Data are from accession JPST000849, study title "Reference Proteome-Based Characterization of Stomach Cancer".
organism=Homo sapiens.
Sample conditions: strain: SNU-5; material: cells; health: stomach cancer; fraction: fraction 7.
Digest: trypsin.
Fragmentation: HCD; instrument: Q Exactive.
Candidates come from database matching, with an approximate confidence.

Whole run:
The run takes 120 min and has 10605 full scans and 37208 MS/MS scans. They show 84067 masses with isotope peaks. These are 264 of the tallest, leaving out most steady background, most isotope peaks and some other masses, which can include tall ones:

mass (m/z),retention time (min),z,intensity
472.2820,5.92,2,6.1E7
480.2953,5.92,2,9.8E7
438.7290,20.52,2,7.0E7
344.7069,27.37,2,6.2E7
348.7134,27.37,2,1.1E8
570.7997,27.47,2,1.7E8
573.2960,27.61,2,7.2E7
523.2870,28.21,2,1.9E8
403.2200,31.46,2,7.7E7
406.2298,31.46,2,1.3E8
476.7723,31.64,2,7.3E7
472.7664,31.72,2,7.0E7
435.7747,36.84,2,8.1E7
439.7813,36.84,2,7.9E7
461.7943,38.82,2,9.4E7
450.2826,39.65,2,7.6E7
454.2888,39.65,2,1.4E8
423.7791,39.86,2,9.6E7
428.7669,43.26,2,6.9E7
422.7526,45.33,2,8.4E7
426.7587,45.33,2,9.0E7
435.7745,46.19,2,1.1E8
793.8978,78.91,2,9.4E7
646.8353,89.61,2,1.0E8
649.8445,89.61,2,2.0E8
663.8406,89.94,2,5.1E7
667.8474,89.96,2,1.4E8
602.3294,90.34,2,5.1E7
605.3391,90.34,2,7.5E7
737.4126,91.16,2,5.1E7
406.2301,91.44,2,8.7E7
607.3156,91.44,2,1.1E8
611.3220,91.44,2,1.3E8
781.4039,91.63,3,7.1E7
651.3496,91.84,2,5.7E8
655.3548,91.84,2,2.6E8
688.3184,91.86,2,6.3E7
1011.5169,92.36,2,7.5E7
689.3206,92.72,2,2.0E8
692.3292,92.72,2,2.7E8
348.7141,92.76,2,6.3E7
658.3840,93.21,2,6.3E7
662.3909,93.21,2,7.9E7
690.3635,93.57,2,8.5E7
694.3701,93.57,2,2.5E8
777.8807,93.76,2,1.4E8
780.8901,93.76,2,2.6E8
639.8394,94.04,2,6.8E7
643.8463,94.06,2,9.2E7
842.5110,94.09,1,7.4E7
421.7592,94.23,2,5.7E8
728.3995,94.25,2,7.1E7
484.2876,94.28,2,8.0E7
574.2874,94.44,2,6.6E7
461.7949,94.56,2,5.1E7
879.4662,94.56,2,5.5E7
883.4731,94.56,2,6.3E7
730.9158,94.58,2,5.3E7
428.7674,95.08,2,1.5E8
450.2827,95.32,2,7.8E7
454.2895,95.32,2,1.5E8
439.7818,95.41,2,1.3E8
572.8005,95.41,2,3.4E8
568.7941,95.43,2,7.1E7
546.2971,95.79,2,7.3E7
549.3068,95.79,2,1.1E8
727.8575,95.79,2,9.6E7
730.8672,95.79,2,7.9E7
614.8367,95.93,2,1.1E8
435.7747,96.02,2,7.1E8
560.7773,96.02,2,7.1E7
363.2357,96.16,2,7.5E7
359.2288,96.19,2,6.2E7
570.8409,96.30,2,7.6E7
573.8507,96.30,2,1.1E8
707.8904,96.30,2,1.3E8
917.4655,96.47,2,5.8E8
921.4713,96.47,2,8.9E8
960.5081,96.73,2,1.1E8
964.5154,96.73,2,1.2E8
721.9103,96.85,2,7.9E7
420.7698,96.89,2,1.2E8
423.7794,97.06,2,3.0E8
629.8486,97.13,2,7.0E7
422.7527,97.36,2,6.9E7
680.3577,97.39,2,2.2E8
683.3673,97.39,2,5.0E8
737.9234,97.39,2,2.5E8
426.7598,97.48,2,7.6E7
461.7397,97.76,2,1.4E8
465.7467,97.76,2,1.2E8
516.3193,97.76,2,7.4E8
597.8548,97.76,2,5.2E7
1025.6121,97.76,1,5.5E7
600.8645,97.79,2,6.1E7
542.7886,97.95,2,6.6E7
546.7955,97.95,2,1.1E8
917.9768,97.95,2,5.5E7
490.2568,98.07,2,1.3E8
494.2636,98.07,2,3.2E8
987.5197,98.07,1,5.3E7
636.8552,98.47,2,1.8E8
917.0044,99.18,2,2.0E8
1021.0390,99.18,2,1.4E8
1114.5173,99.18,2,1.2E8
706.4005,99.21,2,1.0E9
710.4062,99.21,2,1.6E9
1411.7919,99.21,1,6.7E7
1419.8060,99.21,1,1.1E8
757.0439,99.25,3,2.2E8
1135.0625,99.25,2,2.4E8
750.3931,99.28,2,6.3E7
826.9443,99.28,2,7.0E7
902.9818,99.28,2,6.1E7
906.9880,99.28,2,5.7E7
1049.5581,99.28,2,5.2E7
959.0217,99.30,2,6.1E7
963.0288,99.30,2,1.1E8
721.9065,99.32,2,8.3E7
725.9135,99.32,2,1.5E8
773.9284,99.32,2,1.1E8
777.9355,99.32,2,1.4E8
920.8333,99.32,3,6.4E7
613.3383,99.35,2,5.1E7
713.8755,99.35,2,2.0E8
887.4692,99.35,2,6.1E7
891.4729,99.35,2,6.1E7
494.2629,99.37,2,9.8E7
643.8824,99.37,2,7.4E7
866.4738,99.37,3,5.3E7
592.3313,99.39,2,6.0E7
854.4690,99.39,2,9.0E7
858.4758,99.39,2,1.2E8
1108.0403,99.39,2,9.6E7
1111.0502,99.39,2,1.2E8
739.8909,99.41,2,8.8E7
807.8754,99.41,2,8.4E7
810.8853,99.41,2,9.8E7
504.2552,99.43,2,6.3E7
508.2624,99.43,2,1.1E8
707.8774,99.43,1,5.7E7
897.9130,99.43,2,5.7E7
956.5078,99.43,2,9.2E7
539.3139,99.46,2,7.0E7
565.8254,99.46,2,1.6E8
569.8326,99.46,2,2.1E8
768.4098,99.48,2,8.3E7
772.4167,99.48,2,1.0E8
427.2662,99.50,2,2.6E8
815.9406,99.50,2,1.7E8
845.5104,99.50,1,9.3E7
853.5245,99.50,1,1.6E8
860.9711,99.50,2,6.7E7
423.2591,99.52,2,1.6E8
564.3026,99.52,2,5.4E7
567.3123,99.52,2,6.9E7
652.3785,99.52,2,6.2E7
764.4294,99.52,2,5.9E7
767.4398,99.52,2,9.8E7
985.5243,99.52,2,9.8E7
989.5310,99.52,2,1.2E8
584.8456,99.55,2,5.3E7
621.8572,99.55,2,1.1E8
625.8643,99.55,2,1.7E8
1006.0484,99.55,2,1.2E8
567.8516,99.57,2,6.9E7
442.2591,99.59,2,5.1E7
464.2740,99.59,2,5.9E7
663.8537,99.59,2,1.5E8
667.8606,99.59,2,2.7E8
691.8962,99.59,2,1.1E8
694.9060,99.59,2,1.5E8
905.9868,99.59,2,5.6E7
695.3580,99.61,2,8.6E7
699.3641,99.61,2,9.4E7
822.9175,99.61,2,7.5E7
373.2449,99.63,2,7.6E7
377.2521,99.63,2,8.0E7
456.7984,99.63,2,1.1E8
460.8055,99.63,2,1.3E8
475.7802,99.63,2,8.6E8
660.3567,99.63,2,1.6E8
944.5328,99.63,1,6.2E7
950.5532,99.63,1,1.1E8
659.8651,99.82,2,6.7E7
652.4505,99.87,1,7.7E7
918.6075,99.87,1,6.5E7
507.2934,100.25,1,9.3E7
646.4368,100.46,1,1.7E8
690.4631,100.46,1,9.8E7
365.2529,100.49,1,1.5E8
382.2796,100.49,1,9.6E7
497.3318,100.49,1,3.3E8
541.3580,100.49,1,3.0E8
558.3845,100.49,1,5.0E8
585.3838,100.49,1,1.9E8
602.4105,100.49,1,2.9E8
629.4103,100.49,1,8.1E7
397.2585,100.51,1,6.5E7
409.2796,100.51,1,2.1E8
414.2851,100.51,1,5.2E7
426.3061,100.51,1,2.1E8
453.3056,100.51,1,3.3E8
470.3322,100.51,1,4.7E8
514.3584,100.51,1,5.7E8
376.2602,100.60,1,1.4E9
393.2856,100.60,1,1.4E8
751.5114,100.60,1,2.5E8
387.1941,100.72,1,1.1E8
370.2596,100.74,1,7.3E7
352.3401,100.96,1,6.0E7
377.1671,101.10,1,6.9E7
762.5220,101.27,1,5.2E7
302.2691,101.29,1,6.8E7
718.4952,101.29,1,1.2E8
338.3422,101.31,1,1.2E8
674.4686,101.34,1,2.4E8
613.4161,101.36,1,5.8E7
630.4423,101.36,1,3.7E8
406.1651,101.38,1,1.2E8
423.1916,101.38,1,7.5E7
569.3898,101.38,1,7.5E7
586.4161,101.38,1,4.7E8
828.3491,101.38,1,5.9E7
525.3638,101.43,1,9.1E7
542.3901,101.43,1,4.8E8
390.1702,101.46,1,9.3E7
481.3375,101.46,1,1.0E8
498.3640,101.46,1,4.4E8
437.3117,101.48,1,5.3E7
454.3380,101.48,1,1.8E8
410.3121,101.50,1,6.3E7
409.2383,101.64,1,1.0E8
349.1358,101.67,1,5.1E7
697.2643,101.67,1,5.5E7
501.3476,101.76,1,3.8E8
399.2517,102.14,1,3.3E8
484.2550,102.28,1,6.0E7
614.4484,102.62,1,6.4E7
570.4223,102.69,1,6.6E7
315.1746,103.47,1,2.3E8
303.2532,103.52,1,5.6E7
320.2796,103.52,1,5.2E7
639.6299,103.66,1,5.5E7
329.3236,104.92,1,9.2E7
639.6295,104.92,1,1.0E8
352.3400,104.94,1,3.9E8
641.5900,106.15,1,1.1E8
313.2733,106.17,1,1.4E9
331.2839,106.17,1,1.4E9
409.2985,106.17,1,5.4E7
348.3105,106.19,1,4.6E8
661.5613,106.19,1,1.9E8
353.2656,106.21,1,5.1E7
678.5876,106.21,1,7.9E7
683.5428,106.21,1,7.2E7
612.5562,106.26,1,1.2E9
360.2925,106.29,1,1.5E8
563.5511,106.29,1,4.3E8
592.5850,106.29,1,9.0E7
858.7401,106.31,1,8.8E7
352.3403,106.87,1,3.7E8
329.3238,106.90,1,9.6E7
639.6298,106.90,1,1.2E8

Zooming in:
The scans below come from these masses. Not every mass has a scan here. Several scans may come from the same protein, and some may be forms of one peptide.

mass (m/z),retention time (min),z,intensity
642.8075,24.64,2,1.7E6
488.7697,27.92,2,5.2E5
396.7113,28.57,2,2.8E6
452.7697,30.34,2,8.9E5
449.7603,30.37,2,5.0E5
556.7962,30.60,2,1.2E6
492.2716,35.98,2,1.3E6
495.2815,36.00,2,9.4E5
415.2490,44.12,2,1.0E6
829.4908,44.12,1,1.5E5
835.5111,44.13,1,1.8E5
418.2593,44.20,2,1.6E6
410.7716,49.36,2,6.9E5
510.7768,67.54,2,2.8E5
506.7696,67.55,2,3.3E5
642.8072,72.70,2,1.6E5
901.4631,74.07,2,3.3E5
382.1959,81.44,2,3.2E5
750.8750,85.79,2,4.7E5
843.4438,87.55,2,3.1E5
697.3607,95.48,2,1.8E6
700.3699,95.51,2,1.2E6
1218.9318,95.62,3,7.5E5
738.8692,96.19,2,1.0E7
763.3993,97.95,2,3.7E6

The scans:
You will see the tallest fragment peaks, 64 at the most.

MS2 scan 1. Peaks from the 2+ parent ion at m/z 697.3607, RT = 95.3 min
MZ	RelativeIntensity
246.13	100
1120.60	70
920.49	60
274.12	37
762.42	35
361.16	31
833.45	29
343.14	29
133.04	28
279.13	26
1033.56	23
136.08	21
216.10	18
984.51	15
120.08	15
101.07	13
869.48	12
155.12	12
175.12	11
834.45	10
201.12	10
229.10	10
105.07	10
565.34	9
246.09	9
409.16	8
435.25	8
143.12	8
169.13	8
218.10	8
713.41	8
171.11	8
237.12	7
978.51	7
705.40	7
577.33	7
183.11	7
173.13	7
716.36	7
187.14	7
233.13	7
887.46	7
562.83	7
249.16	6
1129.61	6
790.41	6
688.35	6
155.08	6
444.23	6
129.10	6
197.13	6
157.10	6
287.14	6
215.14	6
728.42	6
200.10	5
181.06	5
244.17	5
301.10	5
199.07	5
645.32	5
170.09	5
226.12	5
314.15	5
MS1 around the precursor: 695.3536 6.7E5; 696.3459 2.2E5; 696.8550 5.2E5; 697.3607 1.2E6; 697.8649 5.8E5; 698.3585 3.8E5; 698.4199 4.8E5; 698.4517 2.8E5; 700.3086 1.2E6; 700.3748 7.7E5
Assigned peaks:
- 101.07: imm(Q)
- 133.04: a1
- 173.13: internal LS-CO
- 175.12: y1
- 183.11: internal LS-H2O
- 201.12: internal LS
- 216.10: internal SAG
- 246.13: a2
- 274.12: b2
- 287.14: internal GQT
- 343.14: b3-H2O
- 361.16: b3
- 577.33: y5
- 688.35: p-H2O 2+
- 705.40: y6
- 762.42: y7
- 833.45: y8
- 920.49: y9
- 1033.56: y10
- 1120.60: y11
Top hit: C[Carbamidomethyl]LSLSAGQTTLSR (very strong)

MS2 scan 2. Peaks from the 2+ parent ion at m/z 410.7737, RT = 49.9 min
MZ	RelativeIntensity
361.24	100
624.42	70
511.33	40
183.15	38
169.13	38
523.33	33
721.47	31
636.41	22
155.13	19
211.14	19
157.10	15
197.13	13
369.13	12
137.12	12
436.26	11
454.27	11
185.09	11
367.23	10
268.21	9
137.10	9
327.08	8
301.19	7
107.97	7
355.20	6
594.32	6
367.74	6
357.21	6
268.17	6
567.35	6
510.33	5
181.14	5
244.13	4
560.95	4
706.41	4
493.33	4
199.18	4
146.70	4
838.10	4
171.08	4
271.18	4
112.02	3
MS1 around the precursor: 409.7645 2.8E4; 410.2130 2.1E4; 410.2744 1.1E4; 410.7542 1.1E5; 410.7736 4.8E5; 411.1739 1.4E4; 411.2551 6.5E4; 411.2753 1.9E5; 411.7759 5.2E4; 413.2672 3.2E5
Assigned peaks:
- 137.12: y1-H2O
- 155.13: y1
- 169.13: a2
- 183.15: internal PL-CO
- 197.13: b2
- 211.14: internal PL
- 244.13: internal GSV
- 268.17: internal PLG
- 268.21: y2
- 355.20: internal PLGS
- 357.21: internal LGSV
- 361.24: y7 2+
- 367.23: b4
- 436.26: b5-H2O
- 454.27: b5
- 493.33: y5-H2O
- 511.33: y5
- 567.35: internal PLGSVI
- 624.42: y6
- 721.47: y7
Top hit: VPLGSVIK[Label:13C(6)15N(2)] (very strong)

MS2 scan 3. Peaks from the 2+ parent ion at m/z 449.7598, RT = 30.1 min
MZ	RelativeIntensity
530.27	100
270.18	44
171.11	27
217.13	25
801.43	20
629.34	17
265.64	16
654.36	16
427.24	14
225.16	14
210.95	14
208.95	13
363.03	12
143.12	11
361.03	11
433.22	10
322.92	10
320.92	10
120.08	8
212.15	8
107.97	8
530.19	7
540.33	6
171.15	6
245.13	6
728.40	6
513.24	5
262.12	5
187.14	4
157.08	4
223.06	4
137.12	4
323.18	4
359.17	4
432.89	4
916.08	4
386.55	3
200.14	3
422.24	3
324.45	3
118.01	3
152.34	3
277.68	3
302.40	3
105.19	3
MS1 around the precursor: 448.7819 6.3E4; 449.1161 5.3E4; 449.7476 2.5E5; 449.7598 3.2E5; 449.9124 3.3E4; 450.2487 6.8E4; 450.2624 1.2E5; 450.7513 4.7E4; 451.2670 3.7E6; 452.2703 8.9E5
Assigned peaks:
- 143.12: a2
- 171.11: b2
- 265.64: y6 2+
- 270.18: b3
- 433.22: y5
- 513.24: y6-NH3
- 530.27: y6
- 629.34: y7
- 728.40: y8
Top hit: GLVVPSGGGR (strong)

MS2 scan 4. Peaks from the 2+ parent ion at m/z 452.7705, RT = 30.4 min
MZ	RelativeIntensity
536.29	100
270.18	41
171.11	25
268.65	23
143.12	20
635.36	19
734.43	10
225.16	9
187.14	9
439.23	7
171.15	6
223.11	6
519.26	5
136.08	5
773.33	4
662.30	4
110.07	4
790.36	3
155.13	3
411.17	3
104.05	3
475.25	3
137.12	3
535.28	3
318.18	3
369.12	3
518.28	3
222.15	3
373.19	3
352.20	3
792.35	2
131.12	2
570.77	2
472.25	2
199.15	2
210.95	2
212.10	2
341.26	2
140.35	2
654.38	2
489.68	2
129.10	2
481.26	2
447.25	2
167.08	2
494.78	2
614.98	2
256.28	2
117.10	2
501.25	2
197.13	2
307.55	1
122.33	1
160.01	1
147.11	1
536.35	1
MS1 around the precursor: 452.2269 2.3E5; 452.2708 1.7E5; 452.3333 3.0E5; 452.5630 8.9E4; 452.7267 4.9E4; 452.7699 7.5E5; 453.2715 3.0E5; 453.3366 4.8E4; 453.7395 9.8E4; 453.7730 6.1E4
Compared with scan 3, the neutral mass is about 6.02 Da heavier. The peaks in common include that scan's b2 and b3. Shifted by that mass, divided by the ion's charge: that scan's y5 to 439.23, y6 to 536.29, y6 2+ to 268.65, y7 to 635.36, y8 to 734.43.
Assigned peaks:
- 143.12: a2
- 171.11: b2
- 171.15: internal VV-CO
- 197.13: internal VP
- 199.15: internal VV
- 268.65: y6 2+
- 270.18: b3
- 318.18: y7 2+
- 352.20: y4
- 439.23: y5
- 518.28: y6-H2O
- 519.26: y6-NH3
- 536.29: y6
- 635.36: y7
- 734.43: y8
Top hit: GLVVPSGGGR[Label:13C(6)] (very strong)

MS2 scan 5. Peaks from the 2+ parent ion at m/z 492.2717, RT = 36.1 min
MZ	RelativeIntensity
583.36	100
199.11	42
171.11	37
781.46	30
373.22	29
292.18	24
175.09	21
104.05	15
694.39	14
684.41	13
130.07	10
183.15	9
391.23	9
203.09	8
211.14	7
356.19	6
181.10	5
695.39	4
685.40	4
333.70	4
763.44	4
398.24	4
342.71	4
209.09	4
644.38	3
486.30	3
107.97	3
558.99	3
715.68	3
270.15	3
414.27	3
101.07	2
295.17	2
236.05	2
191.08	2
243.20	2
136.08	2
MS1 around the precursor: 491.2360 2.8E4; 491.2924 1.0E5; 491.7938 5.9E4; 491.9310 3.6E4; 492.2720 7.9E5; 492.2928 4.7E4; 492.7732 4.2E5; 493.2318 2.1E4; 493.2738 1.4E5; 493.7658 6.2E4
Assigned peaks:
- 104.05: imm(M)
- 171.11: internal PT-CO
- 175.09: a2
- 181.10: internal PT-H2O
- 183.15: internal PI-CO
- 199.11: internal PT
- 203.09: b2
- 211.14: internal PI
- 270.15: internal APT
- 292.18: y5 2+
- 333.70: y6-H2O 2+
- 342.71: y6 2+
- 356.19: y3-NH3
- 373.22: y3
- 391.23: y7 2+
- 486.30: y4
- 583.36: y5
- 684.41: y6
- 781.46: y7
Top hit: MAPTPIPTR (very strong)

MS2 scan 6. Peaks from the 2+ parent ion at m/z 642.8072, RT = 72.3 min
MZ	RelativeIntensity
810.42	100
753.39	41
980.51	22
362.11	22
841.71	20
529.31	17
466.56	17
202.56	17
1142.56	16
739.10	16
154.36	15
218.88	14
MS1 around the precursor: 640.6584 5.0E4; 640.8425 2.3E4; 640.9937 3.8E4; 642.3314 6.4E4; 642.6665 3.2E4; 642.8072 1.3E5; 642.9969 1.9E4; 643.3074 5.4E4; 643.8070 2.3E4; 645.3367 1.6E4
Assigned peaks:
- 362.11: b4
- 753.39: y9
- 810.42: y10
- 980.51: y12
Top hit: GSC[Carbamidomethyl]GIGGGIGGGSSR[Label:13C(6)] (strong)

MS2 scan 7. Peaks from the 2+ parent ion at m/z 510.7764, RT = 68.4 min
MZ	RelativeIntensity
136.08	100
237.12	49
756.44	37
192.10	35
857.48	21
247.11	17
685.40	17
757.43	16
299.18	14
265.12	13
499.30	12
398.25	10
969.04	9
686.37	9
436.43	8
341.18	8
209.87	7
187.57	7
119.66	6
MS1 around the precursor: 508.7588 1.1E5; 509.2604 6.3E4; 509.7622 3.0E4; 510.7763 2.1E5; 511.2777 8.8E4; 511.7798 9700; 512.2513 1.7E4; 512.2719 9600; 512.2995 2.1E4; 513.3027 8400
Assigned peaks:
- 136.08: imm(Y)
- 237.12: a2
- 247.11: b2-H2O
- 265.12: b2
- 299.18: y3
- 398.25: y4
- 499.30: y5
- 685.40: y7
- 756.44: y8
- 857.48: y9
Top hit: YTASVTVGSK[Label:13C(6)15N(2)] (very strong)

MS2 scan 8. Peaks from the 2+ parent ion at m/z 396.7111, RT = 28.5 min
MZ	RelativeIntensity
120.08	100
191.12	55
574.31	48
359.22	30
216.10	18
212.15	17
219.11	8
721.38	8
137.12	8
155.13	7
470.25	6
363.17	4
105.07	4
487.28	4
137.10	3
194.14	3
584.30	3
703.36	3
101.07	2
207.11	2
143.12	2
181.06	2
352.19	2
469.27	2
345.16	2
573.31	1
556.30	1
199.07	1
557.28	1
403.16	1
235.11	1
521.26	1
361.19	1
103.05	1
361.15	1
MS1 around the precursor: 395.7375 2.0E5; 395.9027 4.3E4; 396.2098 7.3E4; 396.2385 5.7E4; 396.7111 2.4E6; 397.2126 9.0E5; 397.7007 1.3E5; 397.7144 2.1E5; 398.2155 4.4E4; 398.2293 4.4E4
Assigned peaks:
- 101.07: imm(Q)
- 120.08: imm(F)
- 137.12: y1-H2O
- 155.13: y1
- 191.12: a2
- 194.14: y2-H2O
- 207.11: internal FS-CO
- 212.15: y2
- 216.10: internal SQ
- 219.11: b2
- 235.11: internal FS
- 345.16: internal FSQ-H2O
- 352.19: y6-H2O 2+
- 359.22: y3
- 361.19: y6 2+
- 363.17: internal FSQ
- 469.27: y4-H2O
- 470.25: y4-NH3
- 487.28: y4
- 556.30: y5-H2O
- 557.28: y5-NH3
- 574.31: y5
- 703.36: y6-H2O
- 721.38: y6
Top hit: AFSQFGK[Label:13C(6)15N(2)] (very strong)

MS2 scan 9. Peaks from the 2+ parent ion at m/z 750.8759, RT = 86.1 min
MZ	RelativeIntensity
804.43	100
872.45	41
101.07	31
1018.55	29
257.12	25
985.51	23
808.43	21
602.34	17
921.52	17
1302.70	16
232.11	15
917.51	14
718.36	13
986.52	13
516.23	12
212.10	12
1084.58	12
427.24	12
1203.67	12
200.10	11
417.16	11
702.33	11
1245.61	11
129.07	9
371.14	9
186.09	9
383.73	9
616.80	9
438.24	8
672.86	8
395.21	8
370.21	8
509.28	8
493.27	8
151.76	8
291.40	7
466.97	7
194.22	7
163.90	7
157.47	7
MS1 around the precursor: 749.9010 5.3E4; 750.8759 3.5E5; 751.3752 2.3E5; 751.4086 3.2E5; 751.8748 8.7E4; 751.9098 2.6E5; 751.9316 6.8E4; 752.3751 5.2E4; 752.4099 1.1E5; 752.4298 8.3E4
Assigned peaks:
- 101.07: a2
- 129.07: b2
- 257.12: b3
- 370.21: y3
- 417.16: b4
- 427.24: y4
- 493.27: y9 2+
- 516.23: b5
- 702.33: y6
- 872.45: y8
- 985.51: y9
- 1084.58: y10
Top hit: AGQC[Carbamidomethyl]VIGLQM[Oxidation]GTNK[Label:13C(6)15N(2)] (very strong)

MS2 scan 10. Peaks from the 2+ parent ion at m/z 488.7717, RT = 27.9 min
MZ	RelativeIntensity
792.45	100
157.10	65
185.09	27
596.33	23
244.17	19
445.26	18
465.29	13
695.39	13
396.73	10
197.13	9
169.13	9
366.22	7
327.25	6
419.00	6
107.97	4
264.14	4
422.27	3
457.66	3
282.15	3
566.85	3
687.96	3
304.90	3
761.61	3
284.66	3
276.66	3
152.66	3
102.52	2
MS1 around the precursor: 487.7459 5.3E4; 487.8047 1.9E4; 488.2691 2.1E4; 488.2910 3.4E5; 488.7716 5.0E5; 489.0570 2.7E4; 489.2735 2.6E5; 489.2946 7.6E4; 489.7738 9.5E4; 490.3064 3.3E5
Assigned peaks:
- 157.10: a2
- 169.13: internal PV-CO
- 185.09: b2
- 197.13: internal PV
- 264.14: b3-H2O
- 282.15: b3
- 366.22: y4
- 396.73: y8 2+
- 445.26: y9 2+
- 465.29: y5
- 596.33: y6
- 695.39: y7
- 792.45: y8
Top hit: SPPVMVAGGR[Label:13C(6)] (very strong)

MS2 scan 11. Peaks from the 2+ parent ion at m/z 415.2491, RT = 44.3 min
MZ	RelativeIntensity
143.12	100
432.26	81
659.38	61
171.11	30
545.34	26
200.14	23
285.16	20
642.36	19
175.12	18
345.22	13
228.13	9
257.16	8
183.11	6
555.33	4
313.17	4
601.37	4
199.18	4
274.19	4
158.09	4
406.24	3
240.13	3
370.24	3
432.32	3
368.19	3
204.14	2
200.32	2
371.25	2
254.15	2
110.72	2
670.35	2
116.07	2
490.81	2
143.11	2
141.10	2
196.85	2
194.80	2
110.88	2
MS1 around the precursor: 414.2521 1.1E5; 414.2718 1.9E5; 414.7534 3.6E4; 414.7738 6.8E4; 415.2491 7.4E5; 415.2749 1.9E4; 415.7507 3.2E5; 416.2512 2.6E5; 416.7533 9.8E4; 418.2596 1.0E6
Assigned peaks:
- 143.12: a2
- 158.09: y1-NH3
- 171.11: b2
- 175.12: y1
- 200.14: internal LN-CO
- 228.13: internal LN
- 257.16: a3
- 274.19: y2
- 285.16: b3
- 345.22: y3
- 406.24: p-H2O 2+
- 432.26: y4
- 545.34: y5
- 642.36: y6-NH3
- 659.38: y6
Top hit: GLNISAVR (very strong)

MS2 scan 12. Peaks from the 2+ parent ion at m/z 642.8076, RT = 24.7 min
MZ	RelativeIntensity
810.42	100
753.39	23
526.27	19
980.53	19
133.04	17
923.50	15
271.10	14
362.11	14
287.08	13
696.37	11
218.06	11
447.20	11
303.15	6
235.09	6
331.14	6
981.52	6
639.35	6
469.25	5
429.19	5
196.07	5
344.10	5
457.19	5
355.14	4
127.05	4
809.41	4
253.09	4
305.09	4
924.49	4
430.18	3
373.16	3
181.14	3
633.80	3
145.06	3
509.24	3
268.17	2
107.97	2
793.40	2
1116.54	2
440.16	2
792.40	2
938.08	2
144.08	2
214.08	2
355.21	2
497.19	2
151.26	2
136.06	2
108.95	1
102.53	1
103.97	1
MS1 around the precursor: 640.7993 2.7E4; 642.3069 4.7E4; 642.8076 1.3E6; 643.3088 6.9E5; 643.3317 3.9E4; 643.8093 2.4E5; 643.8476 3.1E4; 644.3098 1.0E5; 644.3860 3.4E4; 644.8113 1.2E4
Same precursor as scan 6, but 48 min earlier. Shared peaks include scan 6's b4, y9, y10 and y12.
Assigned peaks:
- 127.05: b2-H2O
- 133.04: imm(C(cam))
- 145.06: b2
- 181.14: y1
- 218.06: internal C[Carbamidomethyl]G
- 268.17: y2
- 287.08: b3-H2O
- 305.09: b3
- 331.14: internal C[Carbamidomethyl]GI
- 344.10: b4-H2O
- 355.21: y3
- 362.11: b4
- 457.19: b5-H2O
- 469.25: y5
- 509.24: y6-NH3
- 526.27: y6
- 633.80: p-H2O 2+
- 639.35: y7
- 696.37: y8
- 753.39: y9
- 792.40: y10-H2O
- 793.40: y10-NH3
- 810.42: y10
- 923.50: y11
- 980.53: y12
Top hit: GSC[Carbamidomethyl]GIGGGIGGGSSR[Label:13C(6)] (very strong)

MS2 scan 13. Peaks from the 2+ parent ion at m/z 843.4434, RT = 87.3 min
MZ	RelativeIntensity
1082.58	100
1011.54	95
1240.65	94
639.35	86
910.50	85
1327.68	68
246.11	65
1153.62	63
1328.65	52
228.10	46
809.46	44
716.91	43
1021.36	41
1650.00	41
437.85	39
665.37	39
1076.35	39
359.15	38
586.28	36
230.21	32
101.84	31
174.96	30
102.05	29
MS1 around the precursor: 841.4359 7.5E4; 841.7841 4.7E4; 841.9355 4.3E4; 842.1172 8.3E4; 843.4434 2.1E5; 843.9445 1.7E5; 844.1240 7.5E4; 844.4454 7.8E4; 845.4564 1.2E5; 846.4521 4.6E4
Assigned peaks:
- 228.10: b3-H2O
- 246.11: b3
- 586.28: b7-H2O
- 639.35: y5
- 809.46: y7
- 910.50: y8
- 1011.54: y9
- 1082.58: y10
- 1153.62: y11
- 1240.65: y12
- 1327.68: y13
Top hit: SASLSSAATTGLTTQQR[Label:13C(6)] (very strong)

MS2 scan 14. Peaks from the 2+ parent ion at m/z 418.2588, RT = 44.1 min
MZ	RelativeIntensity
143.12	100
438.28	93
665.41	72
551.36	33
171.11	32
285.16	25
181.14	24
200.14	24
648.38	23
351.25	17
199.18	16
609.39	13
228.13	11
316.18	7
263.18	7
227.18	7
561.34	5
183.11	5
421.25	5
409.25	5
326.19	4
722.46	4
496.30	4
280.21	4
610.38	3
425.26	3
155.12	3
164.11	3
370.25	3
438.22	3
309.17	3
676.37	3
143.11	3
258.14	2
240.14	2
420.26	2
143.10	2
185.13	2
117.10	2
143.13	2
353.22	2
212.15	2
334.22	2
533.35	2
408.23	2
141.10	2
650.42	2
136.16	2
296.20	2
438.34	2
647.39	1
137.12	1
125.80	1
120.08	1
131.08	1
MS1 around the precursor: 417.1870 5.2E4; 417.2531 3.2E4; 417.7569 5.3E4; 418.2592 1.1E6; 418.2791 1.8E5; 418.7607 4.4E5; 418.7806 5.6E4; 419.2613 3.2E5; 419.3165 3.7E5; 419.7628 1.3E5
Compared with scan 11, this peptide measures about 6.02 Da heavier. Recurring here: scan 11's b2 and b3. Moved by the same mass: scan 11's y1 to 181.14, y2 to 280.21, y3 to 351.25, y4 to 438.28, y5 to 551.36.
Assigned peaks:
- 143.12: a2
- 164.11: y1-NH3
- 171.11: b2
- 181.14: y1
- 200.14: internal LN-CO
- 228.13: internal LN
- 240.14: internal SAV-H2O
- 258.14: internal SAV
- 263.18: y2-NH3
- 280.21: y2
- 285.16: b3
- 334.22: y3-NH3
- 351.25: y3
- 409.25: p-H2O 2+
- 420.26: y4-H2O
- 421.25: y4-NH3
- 438.28: y4
- 533.35: y5-H2O
- 551.36: y5
- 647.39: y6-H2O
- 648.38: y6-NH3
- 665.41: y6
Top hit: GLNISAVR[Label:13C(6)] (very strong)

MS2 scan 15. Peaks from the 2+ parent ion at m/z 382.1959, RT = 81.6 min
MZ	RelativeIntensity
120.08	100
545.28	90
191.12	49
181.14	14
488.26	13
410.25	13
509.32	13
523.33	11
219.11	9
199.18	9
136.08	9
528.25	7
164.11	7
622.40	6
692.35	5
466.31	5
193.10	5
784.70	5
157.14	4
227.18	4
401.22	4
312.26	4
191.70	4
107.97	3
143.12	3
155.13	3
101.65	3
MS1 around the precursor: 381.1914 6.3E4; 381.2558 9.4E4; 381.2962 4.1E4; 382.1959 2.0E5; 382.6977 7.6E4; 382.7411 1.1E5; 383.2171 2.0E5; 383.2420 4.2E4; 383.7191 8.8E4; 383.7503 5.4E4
Assigned peaks:
- 120.08: imm(F)
- 136.08: imm(Y)
- 164.11: y1-NH3
- 181.14: y1
- 191.12: a2
- 219.11: b2
- 401.22: y3
- 488.26: y4
- 528.25: y5-NH3
- 545.28: y5
- 692.35: y6
Top hit: AFGSGYR[Label:13C(6)] (very strong)

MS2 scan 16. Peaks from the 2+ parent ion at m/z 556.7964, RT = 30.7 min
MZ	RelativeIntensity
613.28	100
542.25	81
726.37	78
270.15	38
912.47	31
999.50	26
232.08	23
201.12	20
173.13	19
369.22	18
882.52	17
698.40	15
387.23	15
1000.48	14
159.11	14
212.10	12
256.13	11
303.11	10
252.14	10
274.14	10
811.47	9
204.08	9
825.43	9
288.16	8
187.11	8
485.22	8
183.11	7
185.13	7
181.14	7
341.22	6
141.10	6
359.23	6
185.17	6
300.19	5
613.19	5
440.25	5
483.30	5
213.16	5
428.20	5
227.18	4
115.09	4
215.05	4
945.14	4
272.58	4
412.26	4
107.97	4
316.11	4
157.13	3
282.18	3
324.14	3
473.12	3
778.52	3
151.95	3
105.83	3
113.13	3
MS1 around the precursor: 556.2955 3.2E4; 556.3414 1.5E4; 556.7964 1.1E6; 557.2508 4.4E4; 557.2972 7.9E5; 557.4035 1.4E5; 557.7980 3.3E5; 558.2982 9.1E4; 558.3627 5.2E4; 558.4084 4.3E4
Assigned peaks:
- 157.13: internal LA-CO
- 159.11: internal SV-CO
- 173.13: a2
- 181.14: y1
- 183.11: b2-H2O
- 185.13: internal LA
- 185.17: internal VL-CO
- 187.11: internal SV
- 201.12: b2
- 213.16: internal VL
- 256.13: internal SSV-H2O
- 270.15: b3-H2O
- 274.14: internal SSV
- 282.18: internal SVL-H2O
- 288.16: b3
- 300.19: internal SVL
- 324.14: y2-NH3
- 341.22: internal VLAG
- 359.23: a4
- 369.22: b4-H2O
- 387.23: b4
- 428.20: y3
- 485.22: y4
- 542.25: y5
- 613.28: y6
- 726.37: y7
- 825.43: y8
- 912.47: y9
- 999.50: y10
Top hit: ISSVLAGGSC[Carbamidomethyl]R[Label:13C(6)] (very strong)

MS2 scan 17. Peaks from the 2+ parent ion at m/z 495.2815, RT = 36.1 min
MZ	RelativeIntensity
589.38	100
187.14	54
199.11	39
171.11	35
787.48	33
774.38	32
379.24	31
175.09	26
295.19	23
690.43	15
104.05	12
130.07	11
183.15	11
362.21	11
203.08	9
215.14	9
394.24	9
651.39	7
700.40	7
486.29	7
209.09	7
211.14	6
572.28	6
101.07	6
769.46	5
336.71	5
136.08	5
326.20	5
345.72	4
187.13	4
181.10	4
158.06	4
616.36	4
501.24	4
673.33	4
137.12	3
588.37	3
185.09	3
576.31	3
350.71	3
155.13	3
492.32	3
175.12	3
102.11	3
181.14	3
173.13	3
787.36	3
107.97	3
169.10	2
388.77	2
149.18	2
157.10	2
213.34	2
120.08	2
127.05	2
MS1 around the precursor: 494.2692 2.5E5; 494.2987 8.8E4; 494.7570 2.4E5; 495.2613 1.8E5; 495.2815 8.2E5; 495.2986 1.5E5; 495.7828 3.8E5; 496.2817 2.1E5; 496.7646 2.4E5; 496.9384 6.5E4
Against scan 5, the neutral mass is about 6.02 Da heavier. The peaks in common include scan 5's b2. Shifted by that mass, divided by the ion's charge: scan 5's y3 to 379.24, y4 to 492.32, y5 to 589.38, y5 2+ to 295.19, y6 to 690.43.
Assigned peaks:
- 104.05: imm(M)
- 169.10: internal AP
- 171.11: internal PT-CO
- 175.09: a2
- 181.10: internal PT-H2O
- 181.14: y1
- 183.15: internal PI-CO
- 199.11: internal PT
- 203.08: b2
- 211.14: internal PI
- 295.19: y5 2+
- 336.71: y6-H2O 2+
- 345.72: y6 2+
- 362.21: y3-NH3
- 379.24: y3
- 394.24: y7 2+
- 492.32: y4
- 589.38: y5
- 690.43: y6
- 769.46: y7-H2O
- 787.48: y7
Top hit: MAPTPIPTR[Label:13C(6)] (very strong)

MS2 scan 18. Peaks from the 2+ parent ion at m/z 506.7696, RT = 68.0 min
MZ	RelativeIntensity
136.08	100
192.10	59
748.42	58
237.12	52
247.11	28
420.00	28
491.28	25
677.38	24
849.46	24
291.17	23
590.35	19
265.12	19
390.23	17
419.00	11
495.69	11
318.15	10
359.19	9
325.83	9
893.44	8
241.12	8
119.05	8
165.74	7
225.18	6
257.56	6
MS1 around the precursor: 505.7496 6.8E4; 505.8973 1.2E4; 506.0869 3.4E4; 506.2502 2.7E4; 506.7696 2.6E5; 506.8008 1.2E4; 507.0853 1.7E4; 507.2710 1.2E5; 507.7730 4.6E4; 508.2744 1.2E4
Compared with scan 7, this peptide measures about 8.01 Da lighter. The peaks in common include scan 7's b2. Moved by the same mass: scan 7's y3 to 291.17, y4 to 390.23, y5 to 491.28, y7 to 677.38, y8 to 748.42.
Assigned peaks:
- 136.08: imm(Y)
- 237.12: a2
- 247.11: b2-H2O
- 265.12: b2
- 291.17: y3
- 318.15: b3-H2O
- 359.19: internal TASV
- 390.23: y4
- 491.28: y5
- 590.35: y6
- 677.38: y7
- 748.42: y8
- 849.46: y9
Top hit: YTASVTVGSK (very strong)

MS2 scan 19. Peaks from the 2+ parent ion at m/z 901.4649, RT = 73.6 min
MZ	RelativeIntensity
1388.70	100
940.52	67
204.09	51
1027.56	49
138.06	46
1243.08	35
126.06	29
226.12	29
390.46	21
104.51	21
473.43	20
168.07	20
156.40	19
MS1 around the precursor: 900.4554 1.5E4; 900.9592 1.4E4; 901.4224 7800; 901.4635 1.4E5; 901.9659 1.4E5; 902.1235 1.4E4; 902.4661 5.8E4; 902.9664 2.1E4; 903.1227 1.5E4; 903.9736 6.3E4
Assigned peaks:
- 226.12: b3
- 940.52: y9
- 1027.56: y10
- 1388.70: y13
Top hit: GPASTPTYSPAPTQPAPR[Label:13C(6)] (weak)

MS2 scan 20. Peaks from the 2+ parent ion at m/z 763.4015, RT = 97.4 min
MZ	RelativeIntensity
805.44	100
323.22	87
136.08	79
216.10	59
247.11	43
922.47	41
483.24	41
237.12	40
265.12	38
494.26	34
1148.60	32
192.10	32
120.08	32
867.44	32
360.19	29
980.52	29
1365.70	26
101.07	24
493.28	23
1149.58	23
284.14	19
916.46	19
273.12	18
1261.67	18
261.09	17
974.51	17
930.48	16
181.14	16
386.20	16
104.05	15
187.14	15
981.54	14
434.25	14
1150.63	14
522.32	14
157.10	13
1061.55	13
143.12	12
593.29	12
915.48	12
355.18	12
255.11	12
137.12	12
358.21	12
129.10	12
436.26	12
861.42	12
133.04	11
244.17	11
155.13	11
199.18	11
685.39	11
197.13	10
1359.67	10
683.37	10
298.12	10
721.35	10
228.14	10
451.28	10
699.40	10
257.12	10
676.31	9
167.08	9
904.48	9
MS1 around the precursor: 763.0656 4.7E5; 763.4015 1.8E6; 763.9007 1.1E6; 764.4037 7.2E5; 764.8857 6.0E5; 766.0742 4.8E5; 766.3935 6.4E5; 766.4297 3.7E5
Assigned peaks:
- 101.07: imm(Q)
- 136.08: imm(Y)
- 137.12: y1-H2O
- 155.13: y1
- 216.10: internal SQ
- 237.12: a2
- 247.11: b2-H2O
- 257.12: internal QQ
- 265.12: b2
- 284.14: internal PW
- 323.22: y3
- 355.18: internal PWA
- 360.19: b3-H2O
- 434.25: y4-NH3
- 451.28: y4
- 483.24: internal QPWA
- 522.32: y5
- 593.29: b5
- 721.35: b6
- 805.44: y7
- 916.46: y8-NH3
- 1061.55: y9
- 1148.60: y10
- 1261.67: y11
Top hit: YTLSQQPWAQPAK[Label:13C(6)15N(2)] (very strong)

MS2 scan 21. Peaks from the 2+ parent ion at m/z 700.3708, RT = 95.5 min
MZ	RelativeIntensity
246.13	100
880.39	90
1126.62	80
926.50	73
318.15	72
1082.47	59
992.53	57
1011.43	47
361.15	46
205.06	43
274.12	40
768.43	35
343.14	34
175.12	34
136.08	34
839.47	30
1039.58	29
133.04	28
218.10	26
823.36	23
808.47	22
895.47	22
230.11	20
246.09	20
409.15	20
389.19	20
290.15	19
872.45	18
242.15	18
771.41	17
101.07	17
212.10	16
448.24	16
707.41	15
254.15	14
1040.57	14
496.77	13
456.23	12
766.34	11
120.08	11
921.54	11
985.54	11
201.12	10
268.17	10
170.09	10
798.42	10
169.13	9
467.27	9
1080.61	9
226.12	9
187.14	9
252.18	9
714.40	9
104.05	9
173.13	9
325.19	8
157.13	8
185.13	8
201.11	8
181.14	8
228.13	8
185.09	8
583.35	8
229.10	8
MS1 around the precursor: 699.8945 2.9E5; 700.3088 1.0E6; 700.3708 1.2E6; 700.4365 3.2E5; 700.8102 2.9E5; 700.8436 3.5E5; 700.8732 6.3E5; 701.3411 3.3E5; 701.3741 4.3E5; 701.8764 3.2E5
Compared with scan 1, the neutral mass is about 6.02 Da heavier. Shared peaks include scan 1's b2 and b3. Shifted by that mass: that scan's y1 to 181.14, y5 to 583.35, y7 to 768.43, y8 to 839.47, y9 to 926.50.
Assigned peaks:
- 101.07: imm(Q)
- 133.04: a1
- 181.14: y1
- 246.13: a2
- 268.17: y2
- 274.12: b2
- 343.14: b3-H2O
- 361.15: b3
- 456.23: b4-H2O
- 583.35: y5
- 768.43: y7
- 839.47: y8
- 926.50: y9
- 1039.58: y10
- 1126.62: y11
Top hit: C[Carbamidomethyl]LSLSAGQTTLSR[Label:13C(6)] (very strong)

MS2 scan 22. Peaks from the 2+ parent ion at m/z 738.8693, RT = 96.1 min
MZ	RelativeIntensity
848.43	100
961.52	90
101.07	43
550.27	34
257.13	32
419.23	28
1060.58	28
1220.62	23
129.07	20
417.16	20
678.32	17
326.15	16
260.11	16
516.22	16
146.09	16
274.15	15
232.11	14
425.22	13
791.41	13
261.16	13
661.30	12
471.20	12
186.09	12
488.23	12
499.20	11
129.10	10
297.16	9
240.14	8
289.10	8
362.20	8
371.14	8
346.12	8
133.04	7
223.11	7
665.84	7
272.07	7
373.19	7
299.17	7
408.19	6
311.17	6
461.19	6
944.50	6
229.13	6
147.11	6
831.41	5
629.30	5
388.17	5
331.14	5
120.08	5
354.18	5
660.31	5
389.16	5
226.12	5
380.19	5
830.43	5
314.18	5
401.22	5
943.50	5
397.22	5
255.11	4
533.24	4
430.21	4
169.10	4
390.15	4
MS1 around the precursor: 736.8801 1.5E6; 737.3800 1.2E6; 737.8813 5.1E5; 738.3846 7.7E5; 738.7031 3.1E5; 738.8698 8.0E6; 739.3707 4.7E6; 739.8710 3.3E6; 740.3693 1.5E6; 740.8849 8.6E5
Against scan 9, this peptide measures about 24.01 Da lighter. Shared peaks include that scan's b2, b3, b4 and b5. Moved by the same mass: scan 9's y6 to 678.32, y8 to 848.43, y10 to 1060.58.
Assigned peaks:
- 101.07: a2
- 129.07: b2
- 129.10: y1-H2O
- 133.04: imm(C(cam))
- 147.11: y1
- 186.09: internal GQ
- 229.13: a3
- 232.11: internal C[Carbamidomethyl]V-CO
- 257.13: b3
- 260.11: internal C[Carbamidomethyl]V
- 261.16: y2
- 289.10: internal QC[Carbamidomethyl]
- 299.17: internal GLQ
- 346.12: internal GQC[Carbamidomethyl]
- 362.20: y3
- 373.19: internal C[Carbamidomethyl]VI
- 388.17: internal QC[Carbamidomethyl]V
- 389.16: a4
- 401.22: y4-H2O
- 417.16: b4
- 419.23: y4
- 430.21: internal C[Carbamidomethyl]VIG
- 488.23: a5
- 499.20: b5-NH3
- 516.22: b5
- 533.24: y5-NH3
- 550.27: y5
- 629.30: b6
- 660.31: y6-H2O
- 661.30: y6-NH3
- 665.84: y12-H2O 2+
- 678.32: y6
- 791.41: y7
- 830.43: y8-H2O
- 831.41: y8-NH3
- 848.43: y8
- 943.50: y9-H2O
- 961.52: y9
- 1060.58: y10
- 1220.62: y11
Top hit: AGQC[Carbamidomethyl]VIGLQMGTNK (very strong)

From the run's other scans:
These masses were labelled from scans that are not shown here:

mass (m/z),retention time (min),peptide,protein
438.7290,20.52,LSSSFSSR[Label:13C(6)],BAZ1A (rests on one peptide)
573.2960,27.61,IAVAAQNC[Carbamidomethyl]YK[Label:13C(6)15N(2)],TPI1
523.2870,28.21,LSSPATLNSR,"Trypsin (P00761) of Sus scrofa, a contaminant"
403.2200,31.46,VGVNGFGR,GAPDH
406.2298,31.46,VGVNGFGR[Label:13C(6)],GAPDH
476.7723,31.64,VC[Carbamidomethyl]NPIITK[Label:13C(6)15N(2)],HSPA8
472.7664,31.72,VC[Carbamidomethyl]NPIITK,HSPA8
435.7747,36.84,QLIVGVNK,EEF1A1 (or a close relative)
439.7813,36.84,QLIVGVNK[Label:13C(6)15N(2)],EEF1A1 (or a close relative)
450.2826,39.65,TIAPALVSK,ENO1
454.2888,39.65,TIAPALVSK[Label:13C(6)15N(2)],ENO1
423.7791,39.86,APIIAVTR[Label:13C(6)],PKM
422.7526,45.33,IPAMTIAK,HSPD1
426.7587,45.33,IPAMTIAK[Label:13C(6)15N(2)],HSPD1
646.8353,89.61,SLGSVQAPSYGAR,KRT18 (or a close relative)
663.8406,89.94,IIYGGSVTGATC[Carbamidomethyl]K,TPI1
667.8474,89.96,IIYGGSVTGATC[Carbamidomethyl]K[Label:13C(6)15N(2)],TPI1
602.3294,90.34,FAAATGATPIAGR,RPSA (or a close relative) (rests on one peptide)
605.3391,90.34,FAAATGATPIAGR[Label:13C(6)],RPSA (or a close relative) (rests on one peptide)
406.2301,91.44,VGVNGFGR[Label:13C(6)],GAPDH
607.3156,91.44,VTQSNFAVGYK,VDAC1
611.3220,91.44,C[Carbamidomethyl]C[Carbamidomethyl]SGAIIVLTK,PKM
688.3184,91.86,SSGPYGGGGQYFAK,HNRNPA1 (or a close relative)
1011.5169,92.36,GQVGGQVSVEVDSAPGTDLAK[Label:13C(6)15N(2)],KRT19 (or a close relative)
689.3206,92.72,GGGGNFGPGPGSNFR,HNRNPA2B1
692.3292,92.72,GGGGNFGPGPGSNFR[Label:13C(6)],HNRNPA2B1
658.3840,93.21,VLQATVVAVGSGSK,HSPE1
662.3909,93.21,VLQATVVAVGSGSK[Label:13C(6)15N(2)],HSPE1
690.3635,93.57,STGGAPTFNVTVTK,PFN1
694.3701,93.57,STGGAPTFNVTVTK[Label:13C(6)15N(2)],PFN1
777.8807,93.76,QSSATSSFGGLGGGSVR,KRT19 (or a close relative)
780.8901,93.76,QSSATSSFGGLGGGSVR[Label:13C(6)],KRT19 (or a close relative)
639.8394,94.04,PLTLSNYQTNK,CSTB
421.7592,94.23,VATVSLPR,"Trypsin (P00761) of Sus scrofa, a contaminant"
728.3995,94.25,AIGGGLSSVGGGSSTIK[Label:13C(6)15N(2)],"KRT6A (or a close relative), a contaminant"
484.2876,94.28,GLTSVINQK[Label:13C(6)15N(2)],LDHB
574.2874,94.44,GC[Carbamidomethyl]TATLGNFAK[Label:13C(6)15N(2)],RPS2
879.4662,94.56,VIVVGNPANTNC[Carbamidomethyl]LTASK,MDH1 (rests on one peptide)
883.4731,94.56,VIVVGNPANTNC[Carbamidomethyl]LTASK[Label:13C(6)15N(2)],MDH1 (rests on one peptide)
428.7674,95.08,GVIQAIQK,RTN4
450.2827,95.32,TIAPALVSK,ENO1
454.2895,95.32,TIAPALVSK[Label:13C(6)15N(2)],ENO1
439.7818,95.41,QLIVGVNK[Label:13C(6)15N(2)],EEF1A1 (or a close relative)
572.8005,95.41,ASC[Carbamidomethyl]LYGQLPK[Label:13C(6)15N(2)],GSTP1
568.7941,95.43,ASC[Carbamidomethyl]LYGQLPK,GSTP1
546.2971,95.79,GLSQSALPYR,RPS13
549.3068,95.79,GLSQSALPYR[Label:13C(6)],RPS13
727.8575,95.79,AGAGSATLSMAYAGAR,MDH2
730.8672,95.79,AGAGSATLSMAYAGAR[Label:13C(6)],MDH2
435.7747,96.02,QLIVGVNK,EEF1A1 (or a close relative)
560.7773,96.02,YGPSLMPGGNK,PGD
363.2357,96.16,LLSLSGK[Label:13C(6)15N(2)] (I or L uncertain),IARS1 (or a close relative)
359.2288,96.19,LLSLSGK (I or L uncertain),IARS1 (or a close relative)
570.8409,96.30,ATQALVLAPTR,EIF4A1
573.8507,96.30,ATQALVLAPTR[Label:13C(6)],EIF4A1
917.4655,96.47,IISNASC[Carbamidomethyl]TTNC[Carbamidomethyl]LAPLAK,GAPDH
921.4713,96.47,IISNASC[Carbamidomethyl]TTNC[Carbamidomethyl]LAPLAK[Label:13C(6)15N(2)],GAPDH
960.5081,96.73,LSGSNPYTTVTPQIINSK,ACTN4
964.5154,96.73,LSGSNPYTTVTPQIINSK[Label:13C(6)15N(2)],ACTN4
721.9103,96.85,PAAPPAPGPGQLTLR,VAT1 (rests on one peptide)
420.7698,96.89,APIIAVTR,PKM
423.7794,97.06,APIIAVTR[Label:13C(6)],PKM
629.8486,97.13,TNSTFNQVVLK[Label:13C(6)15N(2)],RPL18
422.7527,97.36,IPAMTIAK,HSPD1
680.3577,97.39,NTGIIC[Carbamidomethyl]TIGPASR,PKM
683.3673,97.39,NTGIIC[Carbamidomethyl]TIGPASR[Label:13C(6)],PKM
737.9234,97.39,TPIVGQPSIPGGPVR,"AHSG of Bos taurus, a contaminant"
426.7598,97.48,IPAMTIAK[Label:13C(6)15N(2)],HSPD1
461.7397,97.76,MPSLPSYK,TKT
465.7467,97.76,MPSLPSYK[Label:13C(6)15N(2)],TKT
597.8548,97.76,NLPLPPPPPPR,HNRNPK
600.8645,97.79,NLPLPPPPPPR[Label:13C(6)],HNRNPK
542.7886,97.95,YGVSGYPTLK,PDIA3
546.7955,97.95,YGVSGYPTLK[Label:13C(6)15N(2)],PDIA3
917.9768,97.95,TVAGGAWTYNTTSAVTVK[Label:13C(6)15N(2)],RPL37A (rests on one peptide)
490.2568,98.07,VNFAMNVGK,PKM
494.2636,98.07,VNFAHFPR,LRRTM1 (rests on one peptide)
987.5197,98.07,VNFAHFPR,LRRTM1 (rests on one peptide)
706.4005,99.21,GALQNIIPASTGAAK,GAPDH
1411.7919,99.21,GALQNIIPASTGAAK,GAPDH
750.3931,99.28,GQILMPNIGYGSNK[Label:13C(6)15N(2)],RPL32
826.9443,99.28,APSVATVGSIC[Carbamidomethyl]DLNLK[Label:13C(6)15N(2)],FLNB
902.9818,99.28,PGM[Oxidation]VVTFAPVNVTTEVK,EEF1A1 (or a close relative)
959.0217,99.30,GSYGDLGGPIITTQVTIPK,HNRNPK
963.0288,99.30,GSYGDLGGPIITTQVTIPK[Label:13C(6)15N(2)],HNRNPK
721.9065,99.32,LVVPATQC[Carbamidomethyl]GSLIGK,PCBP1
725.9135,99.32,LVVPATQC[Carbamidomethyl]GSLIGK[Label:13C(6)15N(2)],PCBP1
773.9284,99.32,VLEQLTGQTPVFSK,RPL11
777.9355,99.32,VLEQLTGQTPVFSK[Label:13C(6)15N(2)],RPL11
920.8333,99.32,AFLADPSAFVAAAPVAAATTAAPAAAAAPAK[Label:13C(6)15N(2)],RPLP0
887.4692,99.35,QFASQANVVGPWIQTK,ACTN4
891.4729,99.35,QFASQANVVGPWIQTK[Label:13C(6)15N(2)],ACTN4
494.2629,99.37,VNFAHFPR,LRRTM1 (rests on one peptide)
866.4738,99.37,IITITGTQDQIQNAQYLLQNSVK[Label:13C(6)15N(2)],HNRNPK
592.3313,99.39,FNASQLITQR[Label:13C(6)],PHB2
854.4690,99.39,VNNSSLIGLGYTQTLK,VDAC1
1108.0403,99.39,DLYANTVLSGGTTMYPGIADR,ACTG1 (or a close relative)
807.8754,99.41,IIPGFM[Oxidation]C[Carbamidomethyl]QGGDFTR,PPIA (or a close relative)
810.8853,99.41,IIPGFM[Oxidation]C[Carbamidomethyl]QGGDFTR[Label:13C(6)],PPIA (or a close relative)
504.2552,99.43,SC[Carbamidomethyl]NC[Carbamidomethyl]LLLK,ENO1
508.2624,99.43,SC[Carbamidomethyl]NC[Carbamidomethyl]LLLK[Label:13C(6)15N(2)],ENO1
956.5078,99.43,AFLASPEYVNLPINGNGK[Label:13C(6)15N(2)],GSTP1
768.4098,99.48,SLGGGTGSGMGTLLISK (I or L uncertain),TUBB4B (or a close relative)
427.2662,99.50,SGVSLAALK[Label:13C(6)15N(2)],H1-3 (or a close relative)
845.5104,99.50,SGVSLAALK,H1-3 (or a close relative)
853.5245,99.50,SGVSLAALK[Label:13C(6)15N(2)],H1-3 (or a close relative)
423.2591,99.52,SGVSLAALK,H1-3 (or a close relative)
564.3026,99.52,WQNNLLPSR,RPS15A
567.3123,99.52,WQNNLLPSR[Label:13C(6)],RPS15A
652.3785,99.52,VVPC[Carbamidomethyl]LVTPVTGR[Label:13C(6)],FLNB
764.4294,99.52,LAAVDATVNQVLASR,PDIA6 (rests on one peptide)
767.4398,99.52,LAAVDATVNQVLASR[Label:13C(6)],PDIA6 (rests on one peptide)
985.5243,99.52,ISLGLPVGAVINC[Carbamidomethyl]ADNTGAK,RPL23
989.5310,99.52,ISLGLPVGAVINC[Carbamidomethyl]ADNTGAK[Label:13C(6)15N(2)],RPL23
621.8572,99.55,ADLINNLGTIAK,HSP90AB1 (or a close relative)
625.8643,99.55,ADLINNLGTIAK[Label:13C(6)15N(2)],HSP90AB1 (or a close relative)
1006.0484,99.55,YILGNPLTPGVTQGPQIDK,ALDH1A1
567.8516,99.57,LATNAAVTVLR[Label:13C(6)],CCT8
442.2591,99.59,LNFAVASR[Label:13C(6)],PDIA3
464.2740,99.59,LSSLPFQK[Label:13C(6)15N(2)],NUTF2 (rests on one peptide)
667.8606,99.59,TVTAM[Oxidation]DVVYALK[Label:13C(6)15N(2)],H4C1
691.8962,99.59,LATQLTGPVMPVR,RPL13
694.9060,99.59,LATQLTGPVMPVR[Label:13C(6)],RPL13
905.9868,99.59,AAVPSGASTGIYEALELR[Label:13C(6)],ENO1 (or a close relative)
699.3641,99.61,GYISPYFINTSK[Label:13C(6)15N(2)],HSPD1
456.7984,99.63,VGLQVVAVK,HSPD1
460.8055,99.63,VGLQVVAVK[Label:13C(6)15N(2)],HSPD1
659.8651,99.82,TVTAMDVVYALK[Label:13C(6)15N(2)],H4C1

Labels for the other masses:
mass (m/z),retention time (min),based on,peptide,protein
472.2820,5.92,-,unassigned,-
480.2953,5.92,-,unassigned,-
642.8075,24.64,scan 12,GSC[Carbamidomethyl]GIGGGIGGGSSR[Label:13C(6)],"KRT14 (or a close relative), a contaminant"
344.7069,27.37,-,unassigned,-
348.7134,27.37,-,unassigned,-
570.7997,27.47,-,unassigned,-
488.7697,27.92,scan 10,SPPVMVAGGR[Label:13C(6)],FLOT1
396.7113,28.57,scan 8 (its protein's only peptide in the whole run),AFSQFGK[Label:13C(6)15N(2)],SYNCRIP (rests on one peptide)
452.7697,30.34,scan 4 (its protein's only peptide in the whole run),GLVVPSGGGR[Label:13C(6)],NUP50 (rests on one peptide)
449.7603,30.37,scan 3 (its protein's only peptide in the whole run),GLVVPSGGGR,NUP50 (rests on one peptide)
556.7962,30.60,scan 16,ISSVLAGGSC[Carbamidomethyl]R[Label:13C(6)],"KRT14 (or a close relative), a contaminant"
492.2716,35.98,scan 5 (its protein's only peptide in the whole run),MAPTPIPTR,DBN1 (rests on one peptide)
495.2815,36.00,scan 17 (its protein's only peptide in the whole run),MAPTPIPTR[Label:13C(6)],DBN1 (rests on one peptide)
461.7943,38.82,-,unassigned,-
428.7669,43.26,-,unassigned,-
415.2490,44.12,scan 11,GLNISAVR,EIF4B
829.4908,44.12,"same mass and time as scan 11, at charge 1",GLNISAVR,EIF4B
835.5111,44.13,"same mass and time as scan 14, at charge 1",GLNISAVR[Label:13C(6)],EIF4B
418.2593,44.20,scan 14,GLNISAVR[Label:13C(6)],EIF4B
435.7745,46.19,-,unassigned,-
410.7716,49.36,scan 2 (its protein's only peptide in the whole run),VPLGSVIK[Label:13C(6)15N(2)],MAOB (rests on one peptide)
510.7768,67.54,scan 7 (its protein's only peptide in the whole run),YTASVTVGSK[Label:13C(6)15N(2)],RHOF (rests on one peptide)
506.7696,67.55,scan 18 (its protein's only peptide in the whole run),YTASVTVGSK,RHOF (rests on one peptide)
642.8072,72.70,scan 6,GSC[Carbamidomethyl]GIGGGIGGGSSR[Label:13C(6)],"KRT14 (or a close relative), a contaminant"
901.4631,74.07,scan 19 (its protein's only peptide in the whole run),GPASTPTYSPAPTQPAPR[Label:13C(6)] (uncertain),"CC2D1A, if the peptide is right (rests on one peptide)"
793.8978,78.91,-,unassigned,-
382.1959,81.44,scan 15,AFGSGYR[Label:13C(6)],EIF4B
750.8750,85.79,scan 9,AGQC[Carbamidomethyl]VIGLQM[Oxidation]GTNK[Label:13C(6)15N(2)],CNN2
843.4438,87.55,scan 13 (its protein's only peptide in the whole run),SASLSSAATTGLTTQQR[Label:13C(6)],BIRC6 (rests on one peptide)
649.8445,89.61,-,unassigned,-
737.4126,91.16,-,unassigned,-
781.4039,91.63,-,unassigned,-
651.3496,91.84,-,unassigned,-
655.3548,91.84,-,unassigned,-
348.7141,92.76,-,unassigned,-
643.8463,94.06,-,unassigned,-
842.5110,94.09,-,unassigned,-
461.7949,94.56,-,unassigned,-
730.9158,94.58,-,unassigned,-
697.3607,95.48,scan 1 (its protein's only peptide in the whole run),C[Carbamidomethyl]LSLSAGQTTLSR,MCMBP (rests on one peptide)
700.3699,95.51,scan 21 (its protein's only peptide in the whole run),C[Carbamidomethyl]LSLSAGQTTLSR[Label:13C(6)],MCMBP (rests on one peptide)
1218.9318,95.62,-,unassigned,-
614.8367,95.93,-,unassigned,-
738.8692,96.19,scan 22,AGQC[Carbamidomethyl]VIGLQMGTNK,CNN2
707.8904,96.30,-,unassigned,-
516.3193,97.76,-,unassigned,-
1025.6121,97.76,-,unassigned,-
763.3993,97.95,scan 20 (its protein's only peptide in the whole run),YTLSQQPWAQPAK[Label:13C(6)15N(2)],COG3 (rests on one peptide)
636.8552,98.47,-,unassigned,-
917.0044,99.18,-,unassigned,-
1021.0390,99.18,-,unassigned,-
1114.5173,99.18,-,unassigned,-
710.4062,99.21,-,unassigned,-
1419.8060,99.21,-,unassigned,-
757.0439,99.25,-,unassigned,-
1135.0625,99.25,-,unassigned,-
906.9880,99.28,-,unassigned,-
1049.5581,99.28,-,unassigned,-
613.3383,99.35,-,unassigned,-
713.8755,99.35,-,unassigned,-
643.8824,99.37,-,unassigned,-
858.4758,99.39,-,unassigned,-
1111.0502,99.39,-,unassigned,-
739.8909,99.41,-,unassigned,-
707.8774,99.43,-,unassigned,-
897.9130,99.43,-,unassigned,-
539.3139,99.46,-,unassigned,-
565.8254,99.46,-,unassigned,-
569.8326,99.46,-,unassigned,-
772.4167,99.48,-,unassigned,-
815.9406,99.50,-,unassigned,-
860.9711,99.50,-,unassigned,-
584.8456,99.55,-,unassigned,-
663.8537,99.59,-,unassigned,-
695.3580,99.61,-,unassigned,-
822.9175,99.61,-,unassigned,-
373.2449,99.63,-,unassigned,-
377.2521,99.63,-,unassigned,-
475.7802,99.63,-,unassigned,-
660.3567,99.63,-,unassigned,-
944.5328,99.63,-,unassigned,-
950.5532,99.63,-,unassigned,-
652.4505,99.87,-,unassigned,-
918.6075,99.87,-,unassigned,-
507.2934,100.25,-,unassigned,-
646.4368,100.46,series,"likely a PEG-type polymer or detergent, in a series 44.026 Da apart in neutral mass",-
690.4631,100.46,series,"likely a PEG-type polymer or detergent, in a series 44.026 Da apart in neutral mass",-
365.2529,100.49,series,"likely a PEG-type polymer or detergent, in a series 44.026 Da apart in neutral mass",-
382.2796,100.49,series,"likely a PEG-type polymer or detergent, in a series 44.026 Da apart in neutral mass",-
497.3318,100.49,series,"likely a PEG-type polymer or detergent, in a series 44.026 Da apart in neutral mass",-
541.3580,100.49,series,"likely a PEG-type polymer or detergent, in a series 44.026 Da apart in neutral mass",-
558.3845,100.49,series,"likely a PEG-type polymer or detergent, in a series 44.026 Da apart in neutral mass",-
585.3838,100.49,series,"likely a PEG-type polymer or detergent, in a series 44.026 Da apart in neutral mass",-
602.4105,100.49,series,"likely a PEG-type polymer or detergent, in a series 44.026 Da apart in neutral mass",-
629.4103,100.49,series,"likely a PEG-type polymer or detergent, in a series 44.026 Da apart in neutral mass",-
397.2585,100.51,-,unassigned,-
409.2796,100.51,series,"likely a PEG-type polymer or detergent, in a series 44.026 Da apart in neutral mass",-
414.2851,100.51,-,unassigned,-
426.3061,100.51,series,"likely a PEG-type polymer or detergent, in a series 44.026 Da apart in neutral mass",-
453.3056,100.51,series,"likely a PEG-type polymer or detergent, in a series 44.026 Da apart in neutral mass",-
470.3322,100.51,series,"likely a PEG-type polymer or detergent, in a series 44.026 Da apart in neutral mass",-
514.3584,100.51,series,"likely a PEG-type polymer or detergent, in a series 44.026 Da apart in neutral mass",-
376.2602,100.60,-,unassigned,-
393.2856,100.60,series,"likely a PEG-type polymer or detergent, in a series 44.026 Da apart in neutral mass",-
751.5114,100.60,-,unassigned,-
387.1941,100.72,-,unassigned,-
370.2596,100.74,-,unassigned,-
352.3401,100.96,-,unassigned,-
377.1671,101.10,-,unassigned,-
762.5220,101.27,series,"likely a PEG-type polymer or detergent, in a series 44.026 Da apart in neutral mass",-
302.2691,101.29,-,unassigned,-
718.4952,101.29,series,"likely a PEG-type polymer or detergent, in a series 44.026 Da apart in neutral mass",-
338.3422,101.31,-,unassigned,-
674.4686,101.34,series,"likely a PEG-type polymer or detergent, in a series 44.026 Da apart in neutral mass",-
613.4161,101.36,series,"likely a PEG-type polymer or detergent, in a series 44.026 Da apart in neutral mass",-
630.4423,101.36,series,"likely a PEG-type polymer or detergent, in a series 44.026 Da apart in neutral mass",-
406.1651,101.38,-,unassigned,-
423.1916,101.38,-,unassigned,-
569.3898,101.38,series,"likely a PEG-type polymer or detergent, in a series 44.026 Da apart in neutral mass",-
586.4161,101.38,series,"likely a PEG-type polymer or detergent, in a series 44.026 Da apart in neutral mass",-
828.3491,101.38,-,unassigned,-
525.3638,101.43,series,"likely a PEG-type polymer or detergent, in a series 44.026 Da apart in neutral mass",-
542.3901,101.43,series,"likely a PEG-type polymer or detergent, in a series 44.026 Da apart in neutral mass",-
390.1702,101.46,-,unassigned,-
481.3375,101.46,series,"likely a PEG-type polymer or detergent, in a series 44.026 Da apart in neutral mass",-
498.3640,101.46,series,"likely a PEG-type polymer or detergent, in a series 44.026 Da apart in neutral mass",-
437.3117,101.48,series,"likely a PEG-type polymer or detergent, in a series 44.026 Da apart in neutral mass",-
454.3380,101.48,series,"likely a PEG-type polymer or detergent, in a series 44.026 Da apart in neutral mass",-
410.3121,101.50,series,"likely a PEG-type polymer or detergent, in a series 44.026 Da apart in neutral mass",-
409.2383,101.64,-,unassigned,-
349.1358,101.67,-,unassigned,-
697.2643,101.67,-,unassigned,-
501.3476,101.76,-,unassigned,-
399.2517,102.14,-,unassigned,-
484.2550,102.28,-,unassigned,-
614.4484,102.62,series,"likely a PEG-type polymer or detergent, in a series 44.026 Da apart in neutral mass",-
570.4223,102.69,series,"likely a PEG-type polymer or detergent, in a series 44.026 Da apart in neutral mass",-
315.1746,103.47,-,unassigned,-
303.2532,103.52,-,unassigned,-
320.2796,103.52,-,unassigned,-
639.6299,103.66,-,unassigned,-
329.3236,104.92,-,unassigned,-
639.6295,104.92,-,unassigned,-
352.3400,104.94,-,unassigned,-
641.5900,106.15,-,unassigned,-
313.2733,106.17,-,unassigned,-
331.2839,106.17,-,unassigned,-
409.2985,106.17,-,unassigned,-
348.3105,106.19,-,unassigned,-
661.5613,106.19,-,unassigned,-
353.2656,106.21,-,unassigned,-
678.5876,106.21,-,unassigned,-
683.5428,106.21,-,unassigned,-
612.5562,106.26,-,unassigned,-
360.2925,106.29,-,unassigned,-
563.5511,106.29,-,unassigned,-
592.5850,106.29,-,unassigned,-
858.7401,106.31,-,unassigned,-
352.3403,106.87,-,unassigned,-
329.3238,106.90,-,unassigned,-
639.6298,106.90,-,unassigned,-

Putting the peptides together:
- Scans 6, 12 and 16: 2 peptides of Keratin, type I cytoskeletal 14 (KRT14, P02533), a common contaminant. These scans cover residues 16-41 of its 472 residues. Each could also come from a close relative.
- Scans 11, 14 and 15: 2 peptides of Eukaryotic translation initiation factor 4B (EIF4B, P23588). These scans cover residues 118-125 and 280-286 of its 611 residues.